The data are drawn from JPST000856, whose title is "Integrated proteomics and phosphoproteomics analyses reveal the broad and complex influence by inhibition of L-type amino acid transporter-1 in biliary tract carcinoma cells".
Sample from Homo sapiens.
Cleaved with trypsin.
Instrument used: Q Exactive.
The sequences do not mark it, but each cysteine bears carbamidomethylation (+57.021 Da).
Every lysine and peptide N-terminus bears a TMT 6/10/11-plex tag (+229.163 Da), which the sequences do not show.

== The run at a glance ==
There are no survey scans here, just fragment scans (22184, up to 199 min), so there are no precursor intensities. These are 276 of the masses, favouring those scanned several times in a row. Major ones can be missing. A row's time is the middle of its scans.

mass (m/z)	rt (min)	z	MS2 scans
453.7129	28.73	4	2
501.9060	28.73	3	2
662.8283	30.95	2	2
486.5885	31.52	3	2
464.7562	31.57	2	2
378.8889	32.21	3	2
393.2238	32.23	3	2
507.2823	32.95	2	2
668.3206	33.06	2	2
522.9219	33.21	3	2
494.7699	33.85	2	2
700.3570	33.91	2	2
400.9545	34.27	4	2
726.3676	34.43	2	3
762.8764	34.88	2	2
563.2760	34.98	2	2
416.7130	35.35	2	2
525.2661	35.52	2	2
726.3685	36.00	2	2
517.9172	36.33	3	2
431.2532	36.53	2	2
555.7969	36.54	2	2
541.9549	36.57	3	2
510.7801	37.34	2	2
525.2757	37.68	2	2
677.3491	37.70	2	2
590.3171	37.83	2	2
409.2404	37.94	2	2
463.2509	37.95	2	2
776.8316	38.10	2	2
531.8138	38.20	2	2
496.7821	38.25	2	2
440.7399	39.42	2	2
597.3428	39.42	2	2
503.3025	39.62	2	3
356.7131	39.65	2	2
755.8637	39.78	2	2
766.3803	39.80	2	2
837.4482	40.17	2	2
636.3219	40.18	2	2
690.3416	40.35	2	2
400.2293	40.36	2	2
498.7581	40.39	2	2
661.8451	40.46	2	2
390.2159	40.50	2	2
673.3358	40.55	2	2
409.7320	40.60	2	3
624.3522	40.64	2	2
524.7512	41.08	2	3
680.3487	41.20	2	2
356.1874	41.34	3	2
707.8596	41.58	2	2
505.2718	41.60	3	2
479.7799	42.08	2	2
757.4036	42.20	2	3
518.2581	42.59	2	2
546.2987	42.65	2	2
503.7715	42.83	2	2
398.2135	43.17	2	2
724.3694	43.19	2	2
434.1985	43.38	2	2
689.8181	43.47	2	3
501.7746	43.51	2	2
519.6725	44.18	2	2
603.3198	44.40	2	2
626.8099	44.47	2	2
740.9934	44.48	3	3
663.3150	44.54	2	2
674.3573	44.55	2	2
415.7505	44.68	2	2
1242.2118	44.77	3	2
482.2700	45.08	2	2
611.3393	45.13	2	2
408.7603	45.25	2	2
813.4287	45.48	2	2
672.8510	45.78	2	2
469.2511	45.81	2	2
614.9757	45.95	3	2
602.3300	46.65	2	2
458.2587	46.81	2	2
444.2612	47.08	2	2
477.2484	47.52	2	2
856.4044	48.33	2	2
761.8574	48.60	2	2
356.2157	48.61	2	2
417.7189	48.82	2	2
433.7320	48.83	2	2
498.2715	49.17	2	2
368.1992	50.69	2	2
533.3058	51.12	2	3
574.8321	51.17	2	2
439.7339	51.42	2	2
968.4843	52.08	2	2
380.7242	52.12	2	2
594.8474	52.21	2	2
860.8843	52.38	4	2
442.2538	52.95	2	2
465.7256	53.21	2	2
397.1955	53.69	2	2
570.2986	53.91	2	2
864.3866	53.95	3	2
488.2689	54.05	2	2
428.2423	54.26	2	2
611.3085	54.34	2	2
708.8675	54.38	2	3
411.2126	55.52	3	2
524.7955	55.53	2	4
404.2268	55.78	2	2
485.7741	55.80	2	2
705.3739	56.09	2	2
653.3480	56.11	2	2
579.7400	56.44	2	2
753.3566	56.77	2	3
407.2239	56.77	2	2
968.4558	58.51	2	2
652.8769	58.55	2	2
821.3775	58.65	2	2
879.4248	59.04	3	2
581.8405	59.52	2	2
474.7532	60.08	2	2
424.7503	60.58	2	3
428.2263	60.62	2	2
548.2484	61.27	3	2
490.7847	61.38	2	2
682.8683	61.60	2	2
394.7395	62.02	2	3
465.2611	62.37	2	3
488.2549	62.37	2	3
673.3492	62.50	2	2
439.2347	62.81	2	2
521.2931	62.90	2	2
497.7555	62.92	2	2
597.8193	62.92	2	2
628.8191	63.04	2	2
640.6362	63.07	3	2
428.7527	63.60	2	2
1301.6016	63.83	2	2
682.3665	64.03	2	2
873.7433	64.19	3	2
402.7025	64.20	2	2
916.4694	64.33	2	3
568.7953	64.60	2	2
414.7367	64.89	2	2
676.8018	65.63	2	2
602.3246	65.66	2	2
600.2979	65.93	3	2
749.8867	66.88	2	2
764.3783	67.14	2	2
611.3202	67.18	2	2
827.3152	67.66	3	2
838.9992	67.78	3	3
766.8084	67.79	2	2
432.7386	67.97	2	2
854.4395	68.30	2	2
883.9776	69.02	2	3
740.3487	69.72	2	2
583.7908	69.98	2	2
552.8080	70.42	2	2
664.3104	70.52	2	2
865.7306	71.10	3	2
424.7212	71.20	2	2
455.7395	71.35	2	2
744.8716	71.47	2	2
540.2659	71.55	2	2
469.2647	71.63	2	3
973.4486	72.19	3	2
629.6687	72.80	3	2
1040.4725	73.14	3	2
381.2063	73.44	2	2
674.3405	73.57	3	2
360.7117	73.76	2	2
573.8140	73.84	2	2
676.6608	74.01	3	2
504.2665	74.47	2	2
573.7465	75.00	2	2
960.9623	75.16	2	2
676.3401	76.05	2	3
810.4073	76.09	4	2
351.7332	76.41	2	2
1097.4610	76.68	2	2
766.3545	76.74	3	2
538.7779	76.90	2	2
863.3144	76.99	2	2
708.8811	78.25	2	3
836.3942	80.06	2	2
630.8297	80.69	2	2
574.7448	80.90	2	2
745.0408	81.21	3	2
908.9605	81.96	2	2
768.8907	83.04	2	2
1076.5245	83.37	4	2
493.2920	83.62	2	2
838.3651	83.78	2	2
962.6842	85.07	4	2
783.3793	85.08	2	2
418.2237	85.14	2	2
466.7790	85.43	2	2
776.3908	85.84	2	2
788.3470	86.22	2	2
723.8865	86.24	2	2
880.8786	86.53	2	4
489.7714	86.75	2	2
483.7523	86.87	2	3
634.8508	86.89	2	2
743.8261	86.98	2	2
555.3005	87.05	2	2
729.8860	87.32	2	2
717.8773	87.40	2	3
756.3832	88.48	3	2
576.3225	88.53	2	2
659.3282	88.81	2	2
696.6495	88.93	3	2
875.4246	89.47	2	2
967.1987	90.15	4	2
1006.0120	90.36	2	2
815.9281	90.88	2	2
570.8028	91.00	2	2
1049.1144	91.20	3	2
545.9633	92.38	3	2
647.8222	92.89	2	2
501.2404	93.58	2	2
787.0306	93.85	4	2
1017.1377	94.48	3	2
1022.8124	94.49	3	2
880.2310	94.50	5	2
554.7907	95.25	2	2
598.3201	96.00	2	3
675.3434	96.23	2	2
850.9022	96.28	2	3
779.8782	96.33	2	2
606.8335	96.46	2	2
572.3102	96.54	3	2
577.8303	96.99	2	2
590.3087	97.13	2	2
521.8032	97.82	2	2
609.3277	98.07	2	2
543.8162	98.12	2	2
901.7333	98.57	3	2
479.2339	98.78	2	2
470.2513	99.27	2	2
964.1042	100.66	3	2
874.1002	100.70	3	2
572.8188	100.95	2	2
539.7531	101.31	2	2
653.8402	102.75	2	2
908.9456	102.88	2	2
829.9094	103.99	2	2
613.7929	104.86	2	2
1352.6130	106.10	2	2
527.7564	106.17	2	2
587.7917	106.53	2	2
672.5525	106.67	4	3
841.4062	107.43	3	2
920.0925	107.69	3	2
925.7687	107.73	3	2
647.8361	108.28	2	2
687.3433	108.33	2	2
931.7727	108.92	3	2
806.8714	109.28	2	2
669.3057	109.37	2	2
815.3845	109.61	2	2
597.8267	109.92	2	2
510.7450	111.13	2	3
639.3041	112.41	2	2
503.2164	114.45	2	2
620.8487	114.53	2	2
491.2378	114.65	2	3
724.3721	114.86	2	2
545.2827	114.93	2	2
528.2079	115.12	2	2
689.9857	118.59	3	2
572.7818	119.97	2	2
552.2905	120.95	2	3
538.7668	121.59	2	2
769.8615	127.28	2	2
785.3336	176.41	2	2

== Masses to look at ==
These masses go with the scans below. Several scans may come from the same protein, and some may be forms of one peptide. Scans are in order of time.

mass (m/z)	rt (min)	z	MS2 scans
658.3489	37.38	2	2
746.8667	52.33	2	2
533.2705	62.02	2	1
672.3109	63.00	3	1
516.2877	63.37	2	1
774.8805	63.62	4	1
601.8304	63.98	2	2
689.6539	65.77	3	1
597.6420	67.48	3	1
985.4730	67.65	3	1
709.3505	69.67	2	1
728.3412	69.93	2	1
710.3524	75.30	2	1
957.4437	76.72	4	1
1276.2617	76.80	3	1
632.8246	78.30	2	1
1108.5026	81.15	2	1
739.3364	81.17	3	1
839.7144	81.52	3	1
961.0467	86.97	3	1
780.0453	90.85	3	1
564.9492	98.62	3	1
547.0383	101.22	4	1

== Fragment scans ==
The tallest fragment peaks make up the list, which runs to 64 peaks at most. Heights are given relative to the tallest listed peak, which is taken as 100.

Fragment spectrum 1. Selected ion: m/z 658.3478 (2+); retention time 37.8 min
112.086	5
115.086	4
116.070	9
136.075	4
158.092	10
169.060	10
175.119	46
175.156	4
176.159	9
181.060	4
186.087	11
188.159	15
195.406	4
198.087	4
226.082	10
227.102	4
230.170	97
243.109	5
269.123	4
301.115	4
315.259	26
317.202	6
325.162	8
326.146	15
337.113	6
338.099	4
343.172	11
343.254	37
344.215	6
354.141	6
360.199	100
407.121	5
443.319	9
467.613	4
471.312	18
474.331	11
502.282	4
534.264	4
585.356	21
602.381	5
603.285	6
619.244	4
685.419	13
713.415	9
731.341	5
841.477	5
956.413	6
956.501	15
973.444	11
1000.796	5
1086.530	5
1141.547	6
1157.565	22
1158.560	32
Peptide call: none found

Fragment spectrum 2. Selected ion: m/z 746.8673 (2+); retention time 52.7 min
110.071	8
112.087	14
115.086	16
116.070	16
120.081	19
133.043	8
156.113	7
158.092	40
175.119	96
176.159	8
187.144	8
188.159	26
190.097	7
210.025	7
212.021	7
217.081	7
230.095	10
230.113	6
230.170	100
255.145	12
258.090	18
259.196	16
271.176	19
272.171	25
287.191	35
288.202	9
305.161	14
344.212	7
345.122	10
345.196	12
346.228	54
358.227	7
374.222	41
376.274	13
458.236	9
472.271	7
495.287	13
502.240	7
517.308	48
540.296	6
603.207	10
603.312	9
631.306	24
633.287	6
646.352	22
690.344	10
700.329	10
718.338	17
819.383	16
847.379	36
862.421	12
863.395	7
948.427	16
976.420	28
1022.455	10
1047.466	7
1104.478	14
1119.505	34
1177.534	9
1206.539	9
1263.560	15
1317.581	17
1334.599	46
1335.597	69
Peptide call: GSPCSEEAGTLR
Reliability: 99%
Runners-up: n/a
Annotation:
* 112.087 = imm(R-NH3)
* 133.043 = imm(C(cam))
* 158.092 = y1-NH3
* 175.119 = y1
* 217.081 = internal SE
* 230.095 = internal PC-CO
* 230.113 = internal AGT
* 230.170 = tag ion
* 258.090 = internal PC
* 259.196 = a1
* 271.176 = y2-NH3
* 287.191 = b1
* 288.202 = y2
* 345.122 = internal SPC
* 346.228 = a2
* 374.222 = b2
* 517.308 = y5
* 603.207 = internal PCSEE
* 603.312 = a4
* 631.306 = b4
* 646.352 = y6
* 690.344 = a5
* 700.329 = b5-H2O
* 718.338 = b5
* 819.383 = a6
* 847.379 = b6
* 862.421 = y8
* 948.427 = a7
* 976.420 = b7
* 1022.455 = y9
* 1047.466 = b8
* 1104.478 = b9
* 1119.505 = y10
* 1206.539 = y11

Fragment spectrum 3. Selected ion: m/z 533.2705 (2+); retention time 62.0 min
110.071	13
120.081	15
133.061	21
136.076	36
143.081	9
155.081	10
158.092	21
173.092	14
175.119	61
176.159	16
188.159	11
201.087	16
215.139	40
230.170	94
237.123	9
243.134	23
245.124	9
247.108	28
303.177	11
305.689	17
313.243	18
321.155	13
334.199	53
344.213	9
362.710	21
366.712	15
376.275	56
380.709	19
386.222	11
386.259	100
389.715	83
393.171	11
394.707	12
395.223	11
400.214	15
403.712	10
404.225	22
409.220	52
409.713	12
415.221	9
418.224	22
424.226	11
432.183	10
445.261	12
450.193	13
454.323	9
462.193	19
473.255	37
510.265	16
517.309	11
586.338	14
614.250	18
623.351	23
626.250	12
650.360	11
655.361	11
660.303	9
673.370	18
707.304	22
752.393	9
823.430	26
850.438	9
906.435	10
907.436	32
Peptide call: unassigned

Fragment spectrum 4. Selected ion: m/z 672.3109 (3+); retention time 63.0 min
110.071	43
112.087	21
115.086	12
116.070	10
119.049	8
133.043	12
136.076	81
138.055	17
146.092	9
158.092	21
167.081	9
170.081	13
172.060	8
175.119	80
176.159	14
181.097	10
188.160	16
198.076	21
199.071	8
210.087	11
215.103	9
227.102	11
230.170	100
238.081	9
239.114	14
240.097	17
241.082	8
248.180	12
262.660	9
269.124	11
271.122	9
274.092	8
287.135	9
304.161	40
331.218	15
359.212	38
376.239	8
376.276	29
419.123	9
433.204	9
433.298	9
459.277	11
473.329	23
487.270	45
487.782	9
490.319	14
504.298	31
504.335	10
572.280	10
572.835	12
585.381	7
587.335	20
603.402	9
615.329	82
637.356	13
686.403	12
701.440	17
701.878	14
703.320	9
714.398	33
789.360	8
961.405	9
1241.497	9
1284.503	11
Peptide call: EQQVYCEEMREER
Reliability: 99%
Runners-up: n/a
Annotation:
* 112.087 = imm(R-NH3)
* 133.043 = imm(C(cam))
* 136.076 = imm(Y)
* 158.092 = y1-NH3
* 175.119 = y1
* 230.170 = tag ion
* 287.135 = y2-NH3
* 304.161 = y2
* 331.218 = a1
* 359.212 = b1
* 419.123 = internal CEE
* 433.204 = y3
* 459.277 = a2
* 487.270 = b2
* 572.280 = y4-NH3
* 587.335 = a3
* 615.329 = b3
* 686.403 = a4
* 703.320 = y5-NH3
* 714.398 = b4
* 961.405 = y7-NH3
* 1284.503 = y9-NH3

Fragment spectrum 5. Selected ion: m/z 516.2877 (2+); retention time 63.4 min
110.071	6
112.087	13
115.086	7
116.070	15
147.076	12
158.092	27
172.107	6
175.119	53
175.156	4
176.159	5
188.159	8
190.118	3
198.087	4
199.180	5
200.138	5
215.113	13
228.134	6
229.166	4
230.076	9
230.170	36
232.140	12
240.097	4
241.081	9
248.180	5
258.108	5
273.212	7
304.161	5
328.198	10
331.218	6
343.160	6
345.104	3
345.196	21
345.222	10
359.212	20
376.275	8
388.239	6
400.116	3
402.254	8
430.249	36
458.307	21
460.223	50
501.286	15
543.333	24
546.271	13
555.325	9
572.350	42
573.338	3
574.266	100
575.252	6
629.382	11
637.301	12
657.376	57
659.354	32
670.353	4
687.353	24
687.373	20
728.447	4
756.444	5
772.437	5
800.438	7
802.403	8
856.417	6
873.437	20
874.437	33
Peptide call: DN(+0.98)NLLGR
Reliability: 99%
Runners-up: n/a
Annotation:
* 112.087 = imm(R-NH3)
* 158.092 = y1-NH3
* 175.119 = y1
* 200.138 = internal NL-CO
* 215.113 = y2-NH3
* 228.134 = internal NL
* 230.076 = internal N(+0.98)N
* 230.170 = tag ion
* 232.140 = y2
* 328.198 = y3-NH3
* 343.160 = internal N(+0.98)NL
* 345.196 = b1
* 345.222 = y3
* 458.307 = y4
* 460.223 = b2
* 546.271 = a3
* 555.325 = y5-NH3
* 572.350 = y5
* 574.266 = b3
* 659.354 = a4
* 670.353 = y6-NH3
* 687.353 = b4
* 687.373 = y6
* 772.437 = a5
* 800.438 = b5

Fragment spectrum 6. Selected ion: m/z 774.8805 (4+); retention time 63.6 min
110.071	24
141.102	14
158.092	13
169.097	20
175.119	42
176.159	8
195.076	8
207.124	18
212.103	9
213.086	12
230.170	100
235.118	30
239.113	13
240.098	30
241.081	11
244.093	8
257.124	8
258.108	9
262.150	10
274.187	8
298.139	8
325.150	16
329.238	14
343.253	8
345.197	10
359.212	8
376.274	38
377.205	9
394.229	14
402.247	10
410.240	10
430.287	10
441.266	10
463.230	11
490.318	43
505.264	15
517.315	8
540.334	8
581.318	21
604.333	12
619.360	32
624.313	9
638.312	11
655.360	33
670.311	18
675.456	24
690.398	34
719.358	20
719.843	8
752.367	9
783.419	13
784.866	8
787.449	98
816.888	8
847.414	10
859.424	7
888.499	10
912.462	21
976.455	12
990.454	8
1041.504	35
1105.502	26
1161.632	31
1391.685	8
Peptide call: M(+15.99)QVDQEEPHVEEQQQQTPAENK
Reliability: 99%
Runners-up: n/a
Annotation:
* 110.071 = imm(H)
* 230.170 = tag ion
* 298.139 = internal PAE
* 376.274 = y1
* 377.205 = b1
* 394.229 = y5++
* 441.266 = b2-CH4SO
* 463.230 = internal EPHV
* 490.318 = y2
* 505.264 = b2
* 540.334 = b3-CH4SO
* 604.333 = b3
* 619.360 = y3
* 655.360 = b4-CH4SO
* 670.311 = b9++
* 690.398 = y4
* 719.358 = b4
* 719.843 = b10++
* 783.419 = b5-CH4SO
* 787.449 = y5
* 847.414 = b5
* 888.499 = y6
* 912.462 = b6-CH4SO
* 976.455 = b6
* 1041.504 = b7-CH4SO
* 1105.502 = b7

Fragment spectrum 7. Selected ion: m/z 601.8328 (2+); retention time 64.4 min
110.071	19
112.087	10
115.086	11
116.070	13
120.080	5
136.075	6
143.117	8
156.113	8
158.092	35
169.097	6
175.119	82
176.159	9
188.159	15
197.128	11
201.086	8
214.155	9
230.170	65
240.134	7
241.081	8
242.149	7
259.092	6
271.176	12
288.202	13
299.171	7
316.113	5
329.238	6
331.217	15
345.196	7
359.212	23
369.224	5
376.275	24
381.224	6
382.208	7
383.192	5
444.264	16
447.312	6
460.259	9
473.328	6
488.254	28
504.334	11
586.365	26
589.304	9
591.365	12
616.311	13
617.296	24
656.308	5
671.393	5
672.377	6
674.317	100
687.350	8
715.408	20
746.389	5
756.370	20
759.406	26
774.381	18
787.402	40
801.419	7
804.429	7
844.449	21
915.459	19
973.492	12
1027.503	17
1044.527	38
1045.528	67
Peptide call: EEEGIQLR
Reliability: 60%
Runners-up: EEEGLQLR, 35%
These differ only by I and L, which have the same mass.
Annotation (first sequence):
* 112.087 = imm(R-NH3)
* 158.092 = y1-NH3
* 175.119 = y1
* 214.155 = internal IQ-CO
* 230.170 = tag ion
* 241.081 = internal EE-H2O
* 242.149 = internal IQ
* 259.092 = internal EE
* 271.176 = y2-NH3
* 288.202 = y2
* 299.171 = internal GIQ
* 316.113 = internal EEG
* 331.217 = a1
* 359.212 = b1
* 460.259 = a2
* 488.254 = b2
* 586.365 = y5
* 589.304 = a3
* 617.296 = b3
* 656.308 = b4-H2O
* 674.317 = b4
* 715.408 = y6
* 759.406 = a5
* 787.402 = b5
* 844.449 = y7
* 915.459 = b6

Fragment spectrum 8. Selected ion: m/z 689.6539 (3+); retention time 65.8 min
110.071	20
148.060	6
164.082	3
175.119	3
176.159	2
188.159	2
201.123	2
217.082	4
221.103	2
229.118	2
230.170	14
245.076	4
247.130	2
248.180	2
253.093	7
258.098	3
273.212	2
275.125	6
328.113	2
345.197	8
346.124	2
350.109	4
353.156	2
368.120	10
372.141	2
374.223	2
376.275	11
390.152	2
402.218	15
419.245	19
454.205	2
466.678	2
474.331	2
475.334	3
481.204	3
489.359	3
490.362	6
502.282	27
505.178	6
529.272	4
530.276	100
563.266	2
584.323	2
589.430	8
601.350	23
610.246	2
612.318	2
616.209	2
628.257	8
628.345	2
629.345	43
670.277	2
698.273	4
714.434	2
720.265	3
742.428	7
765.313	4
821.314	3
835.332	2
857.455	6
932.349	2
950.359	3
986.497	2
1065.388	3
Peptide call: DGQVIN(+0.98)ETSQHHDDLE
Reliability: 98%
Runners-up: n/a
Annotation:
* 110.071 = imm(H)
* 148.060 = y1
* 201.123 = internal IN(+0.98)-CO
* 217.082 = internal N(+0.98)E-CO
* 229.118 = internal IN(+0.98)
* 230.170 = tag ion
* 245.076 = internal N(+0.98)E
* 247.130 = internal HH-CO
* 253.093 = internal HD
* 275.125 = internal HH
* 328.113 = internal N(+0.98)ET-H2O
* 345.197 = b1
* 346.124 = internal N(+0.98)ET
* 353.156 = internal SQH
* 368.120 = internal HDD
* 374.223 = a2
* 390.152 = internal HHD
* 402.218 = b2
* 454.205 = internal TSQH
* 481.204 = internal HDDL
* 502.282 = a3
* 505.178 = internal HHDD
* 530.276 = b3
* 601.350 = a4
* 610.246 = y5-H2O
* 612.318 = b4-NH3
* 628.257 = y5
* 629.345 = b4
* 714.434 = a5
* 742.428 = b5
* 765.313 = y6
* 857.455 = b6
* 986.497 = b7

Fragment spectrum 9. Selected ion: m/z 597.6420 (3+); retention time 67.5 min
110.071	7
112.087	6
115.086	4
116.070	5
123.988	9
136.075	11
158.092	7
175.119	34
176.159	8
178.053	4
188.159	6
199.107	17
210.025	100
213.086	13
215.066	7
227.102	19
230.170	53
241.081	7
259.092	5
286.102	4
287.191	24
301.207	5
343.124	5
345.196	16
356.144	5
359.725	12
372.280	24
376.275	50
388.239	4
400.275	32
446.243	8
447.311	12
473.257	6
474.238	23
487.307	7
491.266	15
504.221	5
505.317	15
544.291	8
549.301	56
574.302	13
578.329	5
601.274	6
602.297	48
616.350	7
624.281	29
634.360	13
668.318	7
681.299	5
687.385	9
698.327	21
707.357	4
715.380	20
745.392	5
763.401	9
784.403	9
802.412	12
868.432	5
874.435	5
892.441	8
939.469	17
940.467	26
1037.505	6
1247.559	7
Peptide call: DEQLSPEEEEK
Reliability: 99%
Runners-up: n/a
Annotation:
* 230.170 = tag ion
* 345.196 = b1
* 356.144 = internal PEE
* 376.275 = y1
* 446.243 = a2
* 474.238 = b2
* 487.307 = y2-H2O
* 505.317 = y2
* 574.302 = a3
* 602.297 = b3
* 616.350 = y3-H2O
* 634.360 = y3
* 687.385 = a4
* 715.380 = b4
* 745.392 = y4-H2O
* 763.401 = y4
* 784.403 = b5-H2O
* 802.412 = b5
* 874.435 = y5-H2O
* 892.441 = y5

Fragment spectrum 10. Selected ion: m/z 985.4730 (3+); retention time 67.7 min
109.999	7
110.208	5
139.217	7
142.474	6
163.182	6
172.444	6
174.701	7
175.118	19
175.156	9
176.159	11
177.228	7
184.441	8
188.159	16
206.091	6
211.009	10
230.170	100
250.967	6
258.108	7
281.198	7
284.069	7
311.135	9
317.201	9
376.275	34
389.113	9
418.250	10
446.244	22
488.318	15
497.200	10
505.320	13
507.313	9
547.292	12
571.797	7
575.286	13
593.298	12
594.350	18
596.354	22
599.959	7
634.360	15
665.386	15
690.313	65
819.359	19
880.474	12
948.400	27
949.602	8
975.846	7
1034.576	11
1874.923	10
Peptide call: SEEN(+0.98)EEPMETDQNAKEEEK
Reliability: 99%
Runners-up: n/a
Annotation:
* 230.170 = tag ion
* 317.201 = b1
* 376.275 = y1
* 418.250 = a2
* 446.244 = b2
* 505.320 = y2
* 547.292 = a3
* 575.286 = b3
* 596.354 = y6++
* 634.360 = y3
* 690.313 = b4
* 819.359 = b5
* 948.400 = b6

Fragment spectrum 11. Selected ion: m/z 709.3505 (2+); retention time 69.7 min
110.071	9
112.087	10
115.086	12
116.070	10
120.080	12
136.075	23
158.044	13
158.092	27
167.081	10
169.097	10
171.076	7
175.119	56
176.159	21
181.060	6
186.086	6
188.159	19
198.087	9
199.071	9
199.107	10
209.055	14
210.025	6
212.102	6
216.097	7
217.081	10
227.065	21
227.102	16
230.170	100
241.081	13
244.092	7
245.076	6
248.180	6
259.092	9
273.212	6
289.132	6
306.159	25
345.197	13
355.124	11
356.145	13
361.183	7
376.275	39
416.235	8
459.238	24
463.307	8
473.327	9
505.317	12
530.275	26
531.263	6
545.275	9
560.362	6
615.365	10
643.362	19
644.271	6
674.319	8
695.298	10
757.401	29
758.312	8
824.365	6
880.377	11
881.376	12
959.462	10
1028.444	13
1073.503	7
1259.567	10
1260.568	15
Peptide call: N(+0.98)NALNPEEMR
Reliability: 99%
Runners-up: n/a
Annotation:
* 112.087 = imm(R-NH3)
* 158.092 = y1-NH3
* 175.119 = y1
* 230.170 = tag ion
* 289.132 = y2-NH3
* 306.159 = y2
* 345.197 = b1
* 356.145 = internal PEE
* 459.238 = b2
* 530.275 = b3
* 615.365 = a4
* 643.362 = b4
* 644.271 = y5-NH3
* 757.401 = b5
* 758.312 = y6-NH3
* 959.462 = y8
* 1073.503 = y9

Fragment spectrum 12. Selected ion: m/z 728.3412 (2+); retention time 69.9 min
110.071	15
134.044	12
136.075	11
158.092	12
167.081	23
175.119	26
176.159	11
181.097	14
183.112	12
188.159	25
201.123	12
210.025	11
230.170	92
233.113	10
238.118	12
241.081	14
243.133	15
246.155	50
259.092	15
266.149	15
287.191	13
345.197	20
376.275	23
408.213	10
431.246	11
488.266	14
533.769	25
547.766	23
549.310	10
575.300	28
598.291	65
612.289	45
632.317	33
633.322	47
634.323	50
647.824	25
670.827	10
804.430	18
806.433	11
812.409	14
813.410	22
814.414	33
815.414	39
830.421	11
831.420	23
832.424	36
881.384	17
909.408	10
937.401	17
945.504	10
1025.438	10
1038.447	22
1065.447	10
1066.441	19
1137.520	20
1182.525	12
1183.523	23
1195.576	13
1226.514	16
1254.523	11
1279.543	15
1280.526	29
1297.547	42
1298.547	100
Peptide call: GGSGSGPTIEEVD, carrying a sodium ion in place of a proton (+21.982 Da) at an undetermined site
Reliability: 40%
Runners-up: n/a
Annotation:
* 134.044 = y1
* 230.170 = tag ion
* 233.113 = y2
* 287.191 = b1
* 431.246 = b3
* 488.266 = b4
* 575.300 = b5
* 632.317 = b6
* 812.409 = b8-H2O
* 830.421 = b8
* 881.384 = y8
* 1025.438 = y10

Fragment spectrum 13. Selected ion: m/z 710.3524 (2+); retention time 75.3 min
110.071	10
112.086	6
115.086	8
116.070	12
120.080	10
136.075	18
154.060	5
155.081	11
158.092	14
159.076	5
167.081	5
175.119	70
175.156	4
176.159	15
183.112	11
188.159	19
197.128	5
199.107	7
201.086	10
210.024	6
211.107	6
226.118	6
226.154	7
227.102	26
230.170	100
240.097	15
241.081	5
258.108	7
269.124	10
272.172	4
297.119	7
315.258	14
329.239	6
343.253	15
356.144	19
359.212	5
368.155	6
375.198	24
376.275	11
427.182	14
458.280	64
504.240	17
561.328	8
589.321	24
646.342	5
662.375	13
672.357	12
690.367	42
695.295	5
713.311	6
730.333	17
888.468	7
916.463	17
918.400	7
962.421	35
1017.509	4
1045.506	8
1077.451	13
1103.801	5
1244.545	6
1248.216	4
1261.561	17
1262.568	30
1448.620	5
Peptide call: LN(+0.98)MTPEEAER
Reliability: 99%
Runners-up: n/a
Annotation:
* 112.086 = imm(R-NH3)
* 158.092 = y1-NH3
* 175.119 = y1
* 199.107 = internal TP
* 201.086 = internal EA
* 227.102 = internal PE
* 230.170 = tag ion
* 315.258 = a1
* 343.253 = b1
* 356.144 = internal PEE
* 375.198 = y3
* 427.182 = internal PEEA
* 458.280 = b2
* 504.240 = y4
* 561.328 = a3
* 589.321 = b3
* 662.375 = a4
* 672.357 = b4-H2O
* 690.367 = b4
* 713.311 = y6-NH3
* 730.333 = y6
* 888.468 = a6
* 916.463 = b6
* 962.421 = y8
* 1017.509 = a7
* 1045.506 = b7
* 1077.451 = y9

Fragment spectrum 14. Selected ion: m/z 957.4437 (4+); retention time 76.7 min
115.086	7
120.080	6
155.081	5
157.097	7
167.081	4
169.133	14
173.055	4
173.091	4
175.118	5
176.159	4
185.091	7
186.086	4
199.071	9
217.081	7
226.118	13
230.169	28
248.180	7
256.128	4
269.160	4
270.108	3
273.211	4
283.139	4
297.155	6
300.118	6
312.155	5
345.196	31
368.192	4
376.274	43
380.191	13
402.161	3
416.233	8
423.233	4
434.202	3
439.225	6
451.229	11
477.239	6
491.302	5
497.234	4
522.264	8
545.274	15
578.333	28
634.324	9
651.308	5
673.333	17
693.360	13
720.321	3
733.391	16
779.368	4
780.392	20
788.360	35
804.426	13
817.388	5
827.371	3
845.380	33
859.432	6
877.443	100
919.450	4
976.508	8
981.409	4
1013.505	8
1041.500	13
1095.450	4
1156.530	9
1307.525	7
Peptide call: N(+0.98)AEQN(+0.98)GPVDGQGDNPGPQAAEQGTDTAVPSDSDK
Reliability: 90%
Runners-up: n/a
Annotation:
* 155.081 = internal GP
* 157.097 = internal PS-CO
* 167.081 = internal PS-H2O
* 173.055 = internal N(+0.98)G
* 173.091 = internal TA
* 185.091 = internal PS
* 186.086 = internal GQ
* 199.071 = internal TD-H2O
* 217.081 = internal TD
* 226.118 = internal PQ
* 230.169 = tag ion
* 270.108 = internal N(+0.98)GP
* 283.139 = internal GPQ
* 297.155 = internal PQA
* 300.118 = internal PSD
* 312.155 = internal PVD
* 345.196 = b1
* 368.192 = internal PQAA
* 376.274 = y1
* 380.191 = internal PGPQ
* 402.161 = internal QGTD
* 416.233 = b2
* 439.225 = y6++
* 451.229 = internal PGPQA
* 491.302 = y2
* 497.234 = internal PVDGQ
* 522.264 = internal PGPQAA
* 545.274 = b3
* 578.333 = y3
* 673.333 = b4
* 693.360 = y4
* 780.392 = y5
* 788.360 = b5
* 817.388 = a6
* 827.371 = b6-H2O
* 845.380 = b6
* 859.432 = y6-H2O
* 877.443 = y6
* 976.508 = y7
* 1013.505 = a8
* 1041.500 = b8
* 1156.530 = b9

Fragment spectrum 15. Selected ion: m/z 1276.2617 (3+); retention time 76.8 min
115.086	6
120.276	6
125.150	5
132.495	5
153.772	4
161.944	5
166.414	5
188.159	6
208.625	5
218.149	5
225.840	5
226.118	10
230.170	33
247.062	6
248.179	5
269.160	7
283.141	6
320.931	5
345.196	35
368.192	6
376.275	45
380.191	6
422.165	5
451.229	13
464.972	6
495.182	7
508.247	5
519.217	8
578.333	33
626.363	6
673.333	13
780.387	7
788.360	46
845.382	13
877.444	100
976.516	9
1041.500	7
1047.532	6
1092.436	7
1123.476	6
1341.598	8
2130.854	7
Same neutral mass as scan 14, in a different charge state and at about the same time. Shared peaks include that scan's b5, b6, b8, y1, y3, y5, y6 and y7.
Peptide call: N(+0.98)AEQN(+0.98)GPVDGQGDNPGPQAAEQGTDTAVPSDSDK
Reliability: 90%
Runners-up: n/a
Annotation:
* 226.118 = internal PQ
* 230.170 = tag ion
* 283.141 = internal GPQ
* 345.196 = b1
* 368.192 = internal PQAA
* 376.275 = y1
* 380.191 = internal PGPQ
* 451.229 = internal PGPQA
* 578.333 = y3
* 673.333 = b4
* 780.387 = y5
* 788.360 = b5
* 845.382 = b6
* 877.444 = y6
* 976.516 = y7
* 1041.500 = b8
* 1341.598 = b11

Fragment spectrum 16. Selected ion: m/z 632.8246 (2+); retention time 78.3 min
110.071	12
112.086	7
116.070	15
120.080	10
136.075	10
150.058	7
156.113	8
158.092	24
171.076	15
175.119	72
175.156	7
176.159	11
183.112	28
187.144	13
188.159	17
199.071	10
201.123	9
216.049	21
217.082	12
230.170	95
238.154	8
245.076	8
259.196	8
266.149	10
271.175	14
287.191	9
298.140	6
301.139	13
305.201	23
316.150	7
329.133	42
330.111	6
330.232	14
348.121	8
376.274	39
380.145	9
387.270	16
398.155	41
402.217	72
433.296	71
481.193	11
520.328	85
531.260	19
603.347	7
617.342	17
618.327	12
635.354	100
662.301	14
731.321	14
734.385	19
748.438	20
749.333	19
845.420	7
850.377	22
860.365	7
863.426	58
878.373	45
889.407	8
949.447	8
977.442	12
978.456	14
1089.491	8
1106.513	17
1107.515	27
Peptide call: GN(+0.98)EMSEVLR
Reliability: 99%
Runners-up: n/a
Annotation:
* 112.086 = imm(R-NH3)
* 158.092 = y1-NH3
* 175.119 = y1
* 230.170 = tag ion
* 259.196 = a1
* 271.175 = y2-NH3
* 287.191 = b1
* 298.140 = internal SEV-H2O
* 316.150 = internal SEV
* 330.111 = internal EMS-H2O
* 348.121 = internal EMS
* 387.270 = y3
* 402.217 = b2
* 531.260 = b3
* 603.347 = y5
* 662.301 = b4
* 731.321 = b5-H2O
* 734.385 = y6
* 749.333 = b5
* 845.420 = y7-H2O
* 850.377 = a6
* 860.365 = b6-H2O
* 863.426 = y7
* 878.373 = b6
* 949.447 = a7
* 977.442 = b7
* 978.456 = y8

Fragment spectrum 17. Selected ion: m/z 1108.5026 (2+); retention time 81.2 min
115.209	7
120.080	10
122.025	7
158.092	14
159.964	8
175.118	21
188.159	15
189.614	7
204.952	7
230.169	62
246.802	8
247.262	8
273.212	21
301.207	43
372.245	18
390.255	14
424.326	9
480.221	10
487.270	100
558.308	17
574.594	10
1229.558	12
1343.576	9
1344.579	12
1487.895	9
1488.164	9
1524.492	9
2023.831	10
Peptide call: AAN(+0.98)AAENDFSVSQ(+0.98)AEMSSR
Reliability: 80%
Runners-up: AAN(+0.98)AAEN(+0.98)DFSVSQAEMSSR, 5%
The fragments leave the site open.
Annotation (first sequence):
* 120.080 = imm(F)
* 158.092 = y1-NH3
* 175.118 = y1
* 230.169 = tag ion
* 273.212 = a1
* 301.207 = b1
* 372.245 = b2
* 480.221 = y4
* 487.270 = b3
* 558.308 = b4
* 1229.558 = y11
* 1344.579 = y12

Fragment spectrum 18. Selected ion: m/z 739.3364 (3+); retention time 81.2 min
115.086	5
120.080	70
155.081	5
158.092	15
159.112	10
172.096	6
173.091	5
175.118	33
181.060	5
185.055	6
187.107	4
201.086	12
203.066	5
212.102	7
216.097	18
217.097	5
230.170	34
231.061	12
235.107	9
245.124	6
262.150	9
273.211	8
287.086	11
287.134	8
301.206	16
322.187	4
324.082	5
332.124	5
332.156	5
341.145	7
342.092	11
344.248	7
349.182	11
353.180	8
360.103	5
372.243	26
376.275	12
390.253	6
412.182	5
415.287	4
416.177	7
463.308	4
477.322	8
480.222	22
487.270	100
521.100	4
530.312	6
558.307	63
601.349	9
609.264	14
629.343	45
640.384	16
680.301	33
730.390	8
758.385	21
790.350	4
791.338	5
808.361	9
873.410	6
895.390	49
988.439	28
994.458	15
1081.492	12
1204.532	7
Peptide call: AAN(+0.98)AAEN(+0.98)DFSVSQAEMSSR
Reliability: 99%
Runners-up: n/a
Annotation:
* 120.080 = imm(F)
* 158.092 = y1-NH3
* 159.112 = internal SV-CO
* 173.091 = internal AE-CO
* 175.118 = y1
* 187.107 = internal SV
* 201.086 = internal AE
* 203.066 = internal N(+0.98)D-CO
* 216.097 = internal SQ
* 217.097 = internal FS-H2O
* 230.170 = tag ion
* 231.061 = internal N(+0.98)D
* 235.107 = internal FS
* 245.124 = y2-NH3
* 262.150 = y2
* 273.211 = a1
* 287.134 = internal SQA
* 301.206 = b1
* 332.124 = internal AEM
* 332.156 = y3-NH3
* 342.092 = internal EN(+0.98)D-H2O
* 344.248 = a2
* 349.182 = y3
* 360.103 = internal EN(+0.98)D
* 372.243 = b2
* 416.177 = internal SQAE
* 480.222 = y4
* 487.270 = b3
* 530.312 = a4
* 558.307 = b4
* 601.349 = a5
* 609.264 = y5
* 629.343 = b5
* 680.301 = y6
* 730.390 = a6
* 758.385 = b6
* 790.350 = y7-H2O
* 791.338 = y7-NH3
* 808.361 = y7
* 873.410 = b7
* 895.390 = y8
* 988.439 = b8
* 994.458 = y9
* 1081.492 = y10
* 1204.532 = b10-H2O

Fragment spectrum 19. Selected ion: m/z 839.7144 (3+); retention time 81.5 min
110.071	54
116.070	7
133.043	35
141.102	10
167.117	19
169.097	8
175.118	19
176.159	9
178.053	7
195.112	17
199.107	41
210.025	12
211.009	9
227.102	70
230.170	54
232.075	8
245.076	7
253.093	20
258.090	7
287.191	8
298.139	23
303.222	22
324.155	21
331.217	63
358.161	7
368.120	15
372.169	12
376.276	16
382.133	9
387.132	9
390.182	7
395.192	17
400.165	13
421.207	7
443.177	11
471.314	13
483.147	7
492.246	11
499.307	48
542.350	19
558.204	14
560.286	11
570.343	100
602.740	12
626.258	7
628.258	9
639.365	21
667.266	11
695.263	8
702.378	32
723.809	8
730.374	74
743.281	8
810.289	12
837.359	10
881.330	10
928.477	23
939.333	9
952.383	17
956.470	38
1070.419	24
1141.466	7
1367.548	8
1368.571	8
Peptide call: TPAACPEPPPEAPTEDDHDEL
Reliability: 99%
Runners-up: n/a
Annotation:
* 110.071 = imm(H)
* 133.043 = imm(C(cam))
* 230.170 = tag ion
* 298.139 = internal PEA
* 303.222 = a1
* 324.155 = internal PEP
* 331.217 = b1
* 358.161 = y3-H2O
* 368.120 = internal DDH
* 382.133 = internal HDE
* 387.132 = internal CPE
* 395.192 = internal PPEA
* 400.165 = internal PAAC
* 421.207 = internal PEPP
* 443.177 = internal PTED
* 471.314 = a3
* 483.147 = internal DDHD
* 492.246 = internal PPPEA
* 499.307 = b3
* 542.350 = a4
* 558.204 = internal PTEDD
* 570.343 = b4
* 626.258 = internal PAACPE
* 628.258 = y5
* 695.263 = internal PTEDDH
* 702.378 = a5
* 723.809 = y13-H2O++
* 730.374 = b5
* 743.281 = y6
* 928.477 = a7
* 956.470 = b7
* 1070.419 = y9
* 1141.466 = y10
* 1367.548 = y12

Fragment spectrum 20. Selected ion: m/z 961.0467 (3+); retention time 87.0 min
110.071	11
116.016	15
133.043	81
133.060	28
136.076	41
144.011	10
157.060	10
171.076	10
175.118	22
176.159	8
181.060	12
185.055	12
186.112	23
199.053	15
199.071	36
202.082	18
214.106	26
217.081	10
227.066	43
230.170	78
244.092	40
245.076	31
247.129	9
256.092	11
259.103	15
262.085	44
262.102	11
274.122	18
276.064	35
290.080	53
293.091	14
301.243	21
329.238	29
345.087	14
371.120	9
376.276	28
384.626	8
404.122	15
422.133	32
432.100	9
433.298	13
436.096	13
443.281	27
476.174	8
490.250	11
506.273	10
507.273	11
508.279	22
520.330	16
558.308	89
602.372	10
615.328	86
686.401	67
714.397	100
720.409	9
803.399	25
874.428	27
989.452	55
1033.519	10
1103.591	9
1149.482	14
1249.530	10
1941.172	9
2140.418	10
Peptide call: VNDGVCDCCDGTDEYNSGVICEN
Reliability: 99%
Runners-up: n/a
Annotation:
* 133.043 = imm(C(cam))
* 133.060 = y1
* 136.076 = imm(Y)
* 230.170 = tag ion
* 244.092 = y2-H2O
* 245.076 = y2-NH3
* 259.103 = internal NSG
* 262.102 = y2
* 301.243 = a1
* 329.238 = b1
* 404.122 = y3-H2O
* 422.133 = y3
* 436.096 = internal CDC
* 443.281 = b2
* 558.308 = b3
* 615.328 = b4
* 686.401 = a5
* 714.397 = b5
* 874.428 = b6
* 989.452 = b7
* 1149.482 = b8

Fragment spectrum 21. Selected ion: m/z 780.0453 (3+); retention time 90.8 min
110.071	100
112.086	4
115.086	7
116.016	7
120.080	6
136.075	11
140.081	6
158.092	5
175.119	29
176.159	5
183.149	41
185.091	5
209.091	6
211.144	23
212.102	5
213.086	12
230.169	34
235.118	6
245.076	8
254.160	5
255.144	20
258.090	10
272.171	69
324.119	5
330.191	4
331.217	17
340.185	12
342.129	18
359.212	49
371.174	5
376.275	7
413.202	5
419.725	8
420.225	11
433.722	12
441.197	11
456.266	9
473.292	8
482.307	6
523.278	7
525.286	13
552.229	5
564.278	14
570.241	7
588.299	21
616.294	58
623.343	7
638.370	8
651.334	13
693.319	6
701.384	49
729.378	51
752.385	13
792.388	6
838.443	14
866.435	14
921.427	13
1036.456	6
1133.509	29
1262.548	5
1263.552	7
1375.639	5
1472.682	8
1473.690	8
Peptide call: EPCLHPLEPDEVEYEPR
Reliability: 99%
Runners-up: n/a
Annotation:
* 110.071 = imm(H)
* 112.086 = imm(R-NH3)
* 136.075 = imm(Y)
* 158.092 = y1-NH3
* 175.119 = y1
* 183.149 = internal PL-CO
* 185.091 = internal PD-CO
* 211.144 = internal PL
* 213.086 = internal PD
* 230.169 = tag ion
* 235.118 = internal HP
* 245.076 = internal DE
* 254.160 = y2-H2O
* 255.144 = y2-NH3
* 258.090 = internal PC
* 272.171 = y2
* 324.119 = internal EPD-H2O
* 331.217 = a1
* 340.185 = internal PLE
* 342.129 = internal EPD
* 359.212 = b1
* 371.174 = internal PCL
* 433.722 = b5++
* 441.197 = internal PDEV
* 456.266 = b2
* 564.278 = y4
* 570.241 = internal PDEVE
* 588.299 = a3
* 616.294 = b3
* 693.319 = y5
* 701.384 = a4
* 729.378 = b4
* 792.388 = y6
* 838.443 = a5
* 866.435 = b5
* 921.427 = y7
* 1036.456 = y8
* 1133.509 = y9
* 1262.548 = y10
* 1263.552 = y10 13C
* 1375.639 = y11
* 1472.682 = y12
* 1473.690 = y12 13C

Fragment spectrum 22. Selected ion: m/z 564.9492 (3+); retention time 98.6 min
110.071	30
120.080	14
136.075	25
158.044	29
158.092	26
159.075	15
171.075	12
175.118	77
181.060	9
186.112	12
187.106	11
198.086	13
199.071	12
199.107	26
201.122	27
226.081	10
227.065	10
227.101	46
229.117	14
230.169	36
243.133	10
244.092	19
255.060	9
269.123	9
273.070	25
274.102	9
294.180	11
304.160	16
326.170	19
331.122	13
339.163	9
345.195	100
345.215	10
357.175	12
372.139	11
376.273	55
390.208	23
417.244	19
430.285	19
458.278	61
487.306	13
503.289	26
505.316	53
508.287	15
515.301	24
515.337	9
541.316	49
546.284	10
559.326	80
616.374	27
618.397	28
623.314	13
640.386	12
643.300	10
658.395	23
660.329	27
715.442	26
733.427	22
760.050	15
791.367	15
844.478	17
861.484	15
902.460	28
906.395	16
Peptide call: DITVEDMNELER
Reliability: 99%
Runners-up: n/a
Annotation:
* 158.092 = y1-NH3
* 175.118 = y1
* 230.169 = tag ion
* 304.160 = y2
* 339.163 = internal NEL-H2O
* 345.195 = b1
* 357.175 = internal NEL
* 417.244 = y3
* 430.285 = a2
* 458.278 = b2
* 541.316 = b3-H2O
* 546.284 = y4
* 559.326 = b3
* 640.386 = b4-H2O
* 643.300 = y5-NH3
* 658.395 = b4
* 660.329 = y5
* 791.367 = y6
* 902.460 = b6
* 906.395 = y7

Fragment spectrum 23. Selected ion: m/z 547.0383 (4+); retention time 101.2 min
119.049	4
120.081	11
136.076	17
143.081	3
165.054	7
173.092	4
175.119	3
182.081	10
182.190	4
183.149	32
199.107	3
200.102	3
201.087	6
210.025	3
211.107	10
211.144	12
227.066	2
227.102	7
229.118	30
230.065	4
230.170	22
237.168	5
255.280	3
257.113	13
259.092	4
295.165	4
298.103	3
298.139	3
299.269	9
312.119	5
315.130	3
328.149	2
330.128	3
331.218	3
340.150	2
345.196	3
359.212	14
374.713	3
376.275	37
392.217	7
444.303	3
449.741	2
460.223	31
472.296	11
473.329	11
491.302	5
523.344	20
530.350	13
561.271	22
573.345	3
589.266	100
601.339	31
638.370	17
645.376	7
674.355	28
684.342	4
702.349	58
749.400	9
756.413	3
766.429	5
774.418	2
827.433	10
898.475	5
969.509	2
Peptide call: ELEPEAAEEALEN(+0.98)GPK
Reliability: 90%
Runners-up: n/a
Annotation:
* 230.170 = tag ion
* 237.168 = y2++
* 298.139 = internal PEA
* 312.119 = internal AEE-H2O
* 330.128 = internal AEE
* 331.218 = a1
* 359.212 = b1
* 376.275 = y1
* 444.303 = a2
* 472.296 = b2
* 473.329 = y2
* 530.350 = y3
* 573.345 = a3
* 601.339 = b3
* 645.376 = y4
* 756.413 = y5-H2O
* 774.418 = y5
* 827.433 = b5
* 898.475 = b6
* 969.509 = b7

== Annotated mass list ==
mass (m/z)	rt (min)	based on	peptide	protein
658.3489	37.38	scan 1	no label	-
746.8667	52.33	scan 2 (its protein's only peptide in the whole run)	GSPCSEEAGTLR	FANCI (rests on one peptide)
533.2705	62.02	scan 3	no label	-
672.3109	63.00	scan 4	EQQVYCEEMREER	MFN2
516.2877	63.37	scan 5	DN(+0.98)NLLGR	HSPA1A (or a close relative)
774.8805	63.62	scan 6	M(+15.99)QVDQEEPHVEEQQQQTPAENK	HSPA4
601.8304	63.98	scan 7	EEEGIQLR (I or L uncertain)	KPNA6 (or a close relative)
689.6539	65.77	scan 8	DGQVIN(+0.98)ETSQHHDDLE	VIM
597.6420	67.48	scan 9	DEQLSPEEEEK	FOSL2
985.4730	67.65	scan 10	SEEN(+0.98)EEPMETDQNAKEEEK	HSPA4
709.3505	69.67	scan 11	N(+0.98)NALNPEEMR	KPNA6
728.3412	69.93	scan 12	GGSGSGPTIEEVD plus a sodium ion in place of a proton (+21.982 Da), site not determined (only a guess)	HSPA1A, if the peptide is right
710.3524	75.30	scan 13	LN(+0.98)MTPEEAER	EIF3E
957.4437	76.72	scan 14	N(+0.98)AEQN(+0.98)GPVDGQGDNPGPQAAEQGTDTAVPSDSDK	HSPA4
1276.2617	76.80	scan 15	N(+0.98)AEQN(+0.98)GPVDGQGDNPGPQAAEQGTDTAVPSDSDK	HSPA4
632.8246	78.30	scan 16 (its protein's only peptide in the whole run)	GN(+0.98)EMSEVLR	ATP6V1A (rests on one peptide)
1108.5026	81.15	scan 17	AAN(+0.98)AAENDFSVSQ(+0.98)AEMSSR (site uncertain)	ABCF1
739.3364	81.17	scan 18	AAN(+0.98)AAEN(+0.98)DFSVSQAEMSSR	ABCF1
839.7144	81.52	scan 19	TPAACPEPPPEAPTEDDHDEL	PRKCSH
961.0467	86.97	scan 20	VNDGVCDCCDGTDEYNSGVICEN	PRKCSH
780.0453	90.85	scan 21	EPCLHPLEPDEVEYEPR	LNPEP
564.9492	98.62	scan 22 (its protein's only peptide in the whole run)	DITVEDMNELER	CCNY (rests on one peptide)
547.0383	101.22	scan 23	ELEPEAAEEALEN(+0.98)GPK	ACBD3

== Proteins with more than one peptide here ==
- Scans 6, 10, 14 and 15: 3 peptides of Heat shock 70 kDa protein 4 (HSPA4, P34932). These scans cover residues 503-543 and 799-832 of its 840 residues.
- Scans 7 and 11: 2 peptides of Importin subunit alpha-7 (KPNA6, O60684). These scans cover residues 19-28 and 32-39 of its 536 residues. 1 of the peptides could also come from a close relative.
- Scans 19 and 20: 2 peptides of Glucosidase 2 subunit beta (PRKCSH, P14314). These scans cover residues 92-114 and 508-528 of its 528 residues.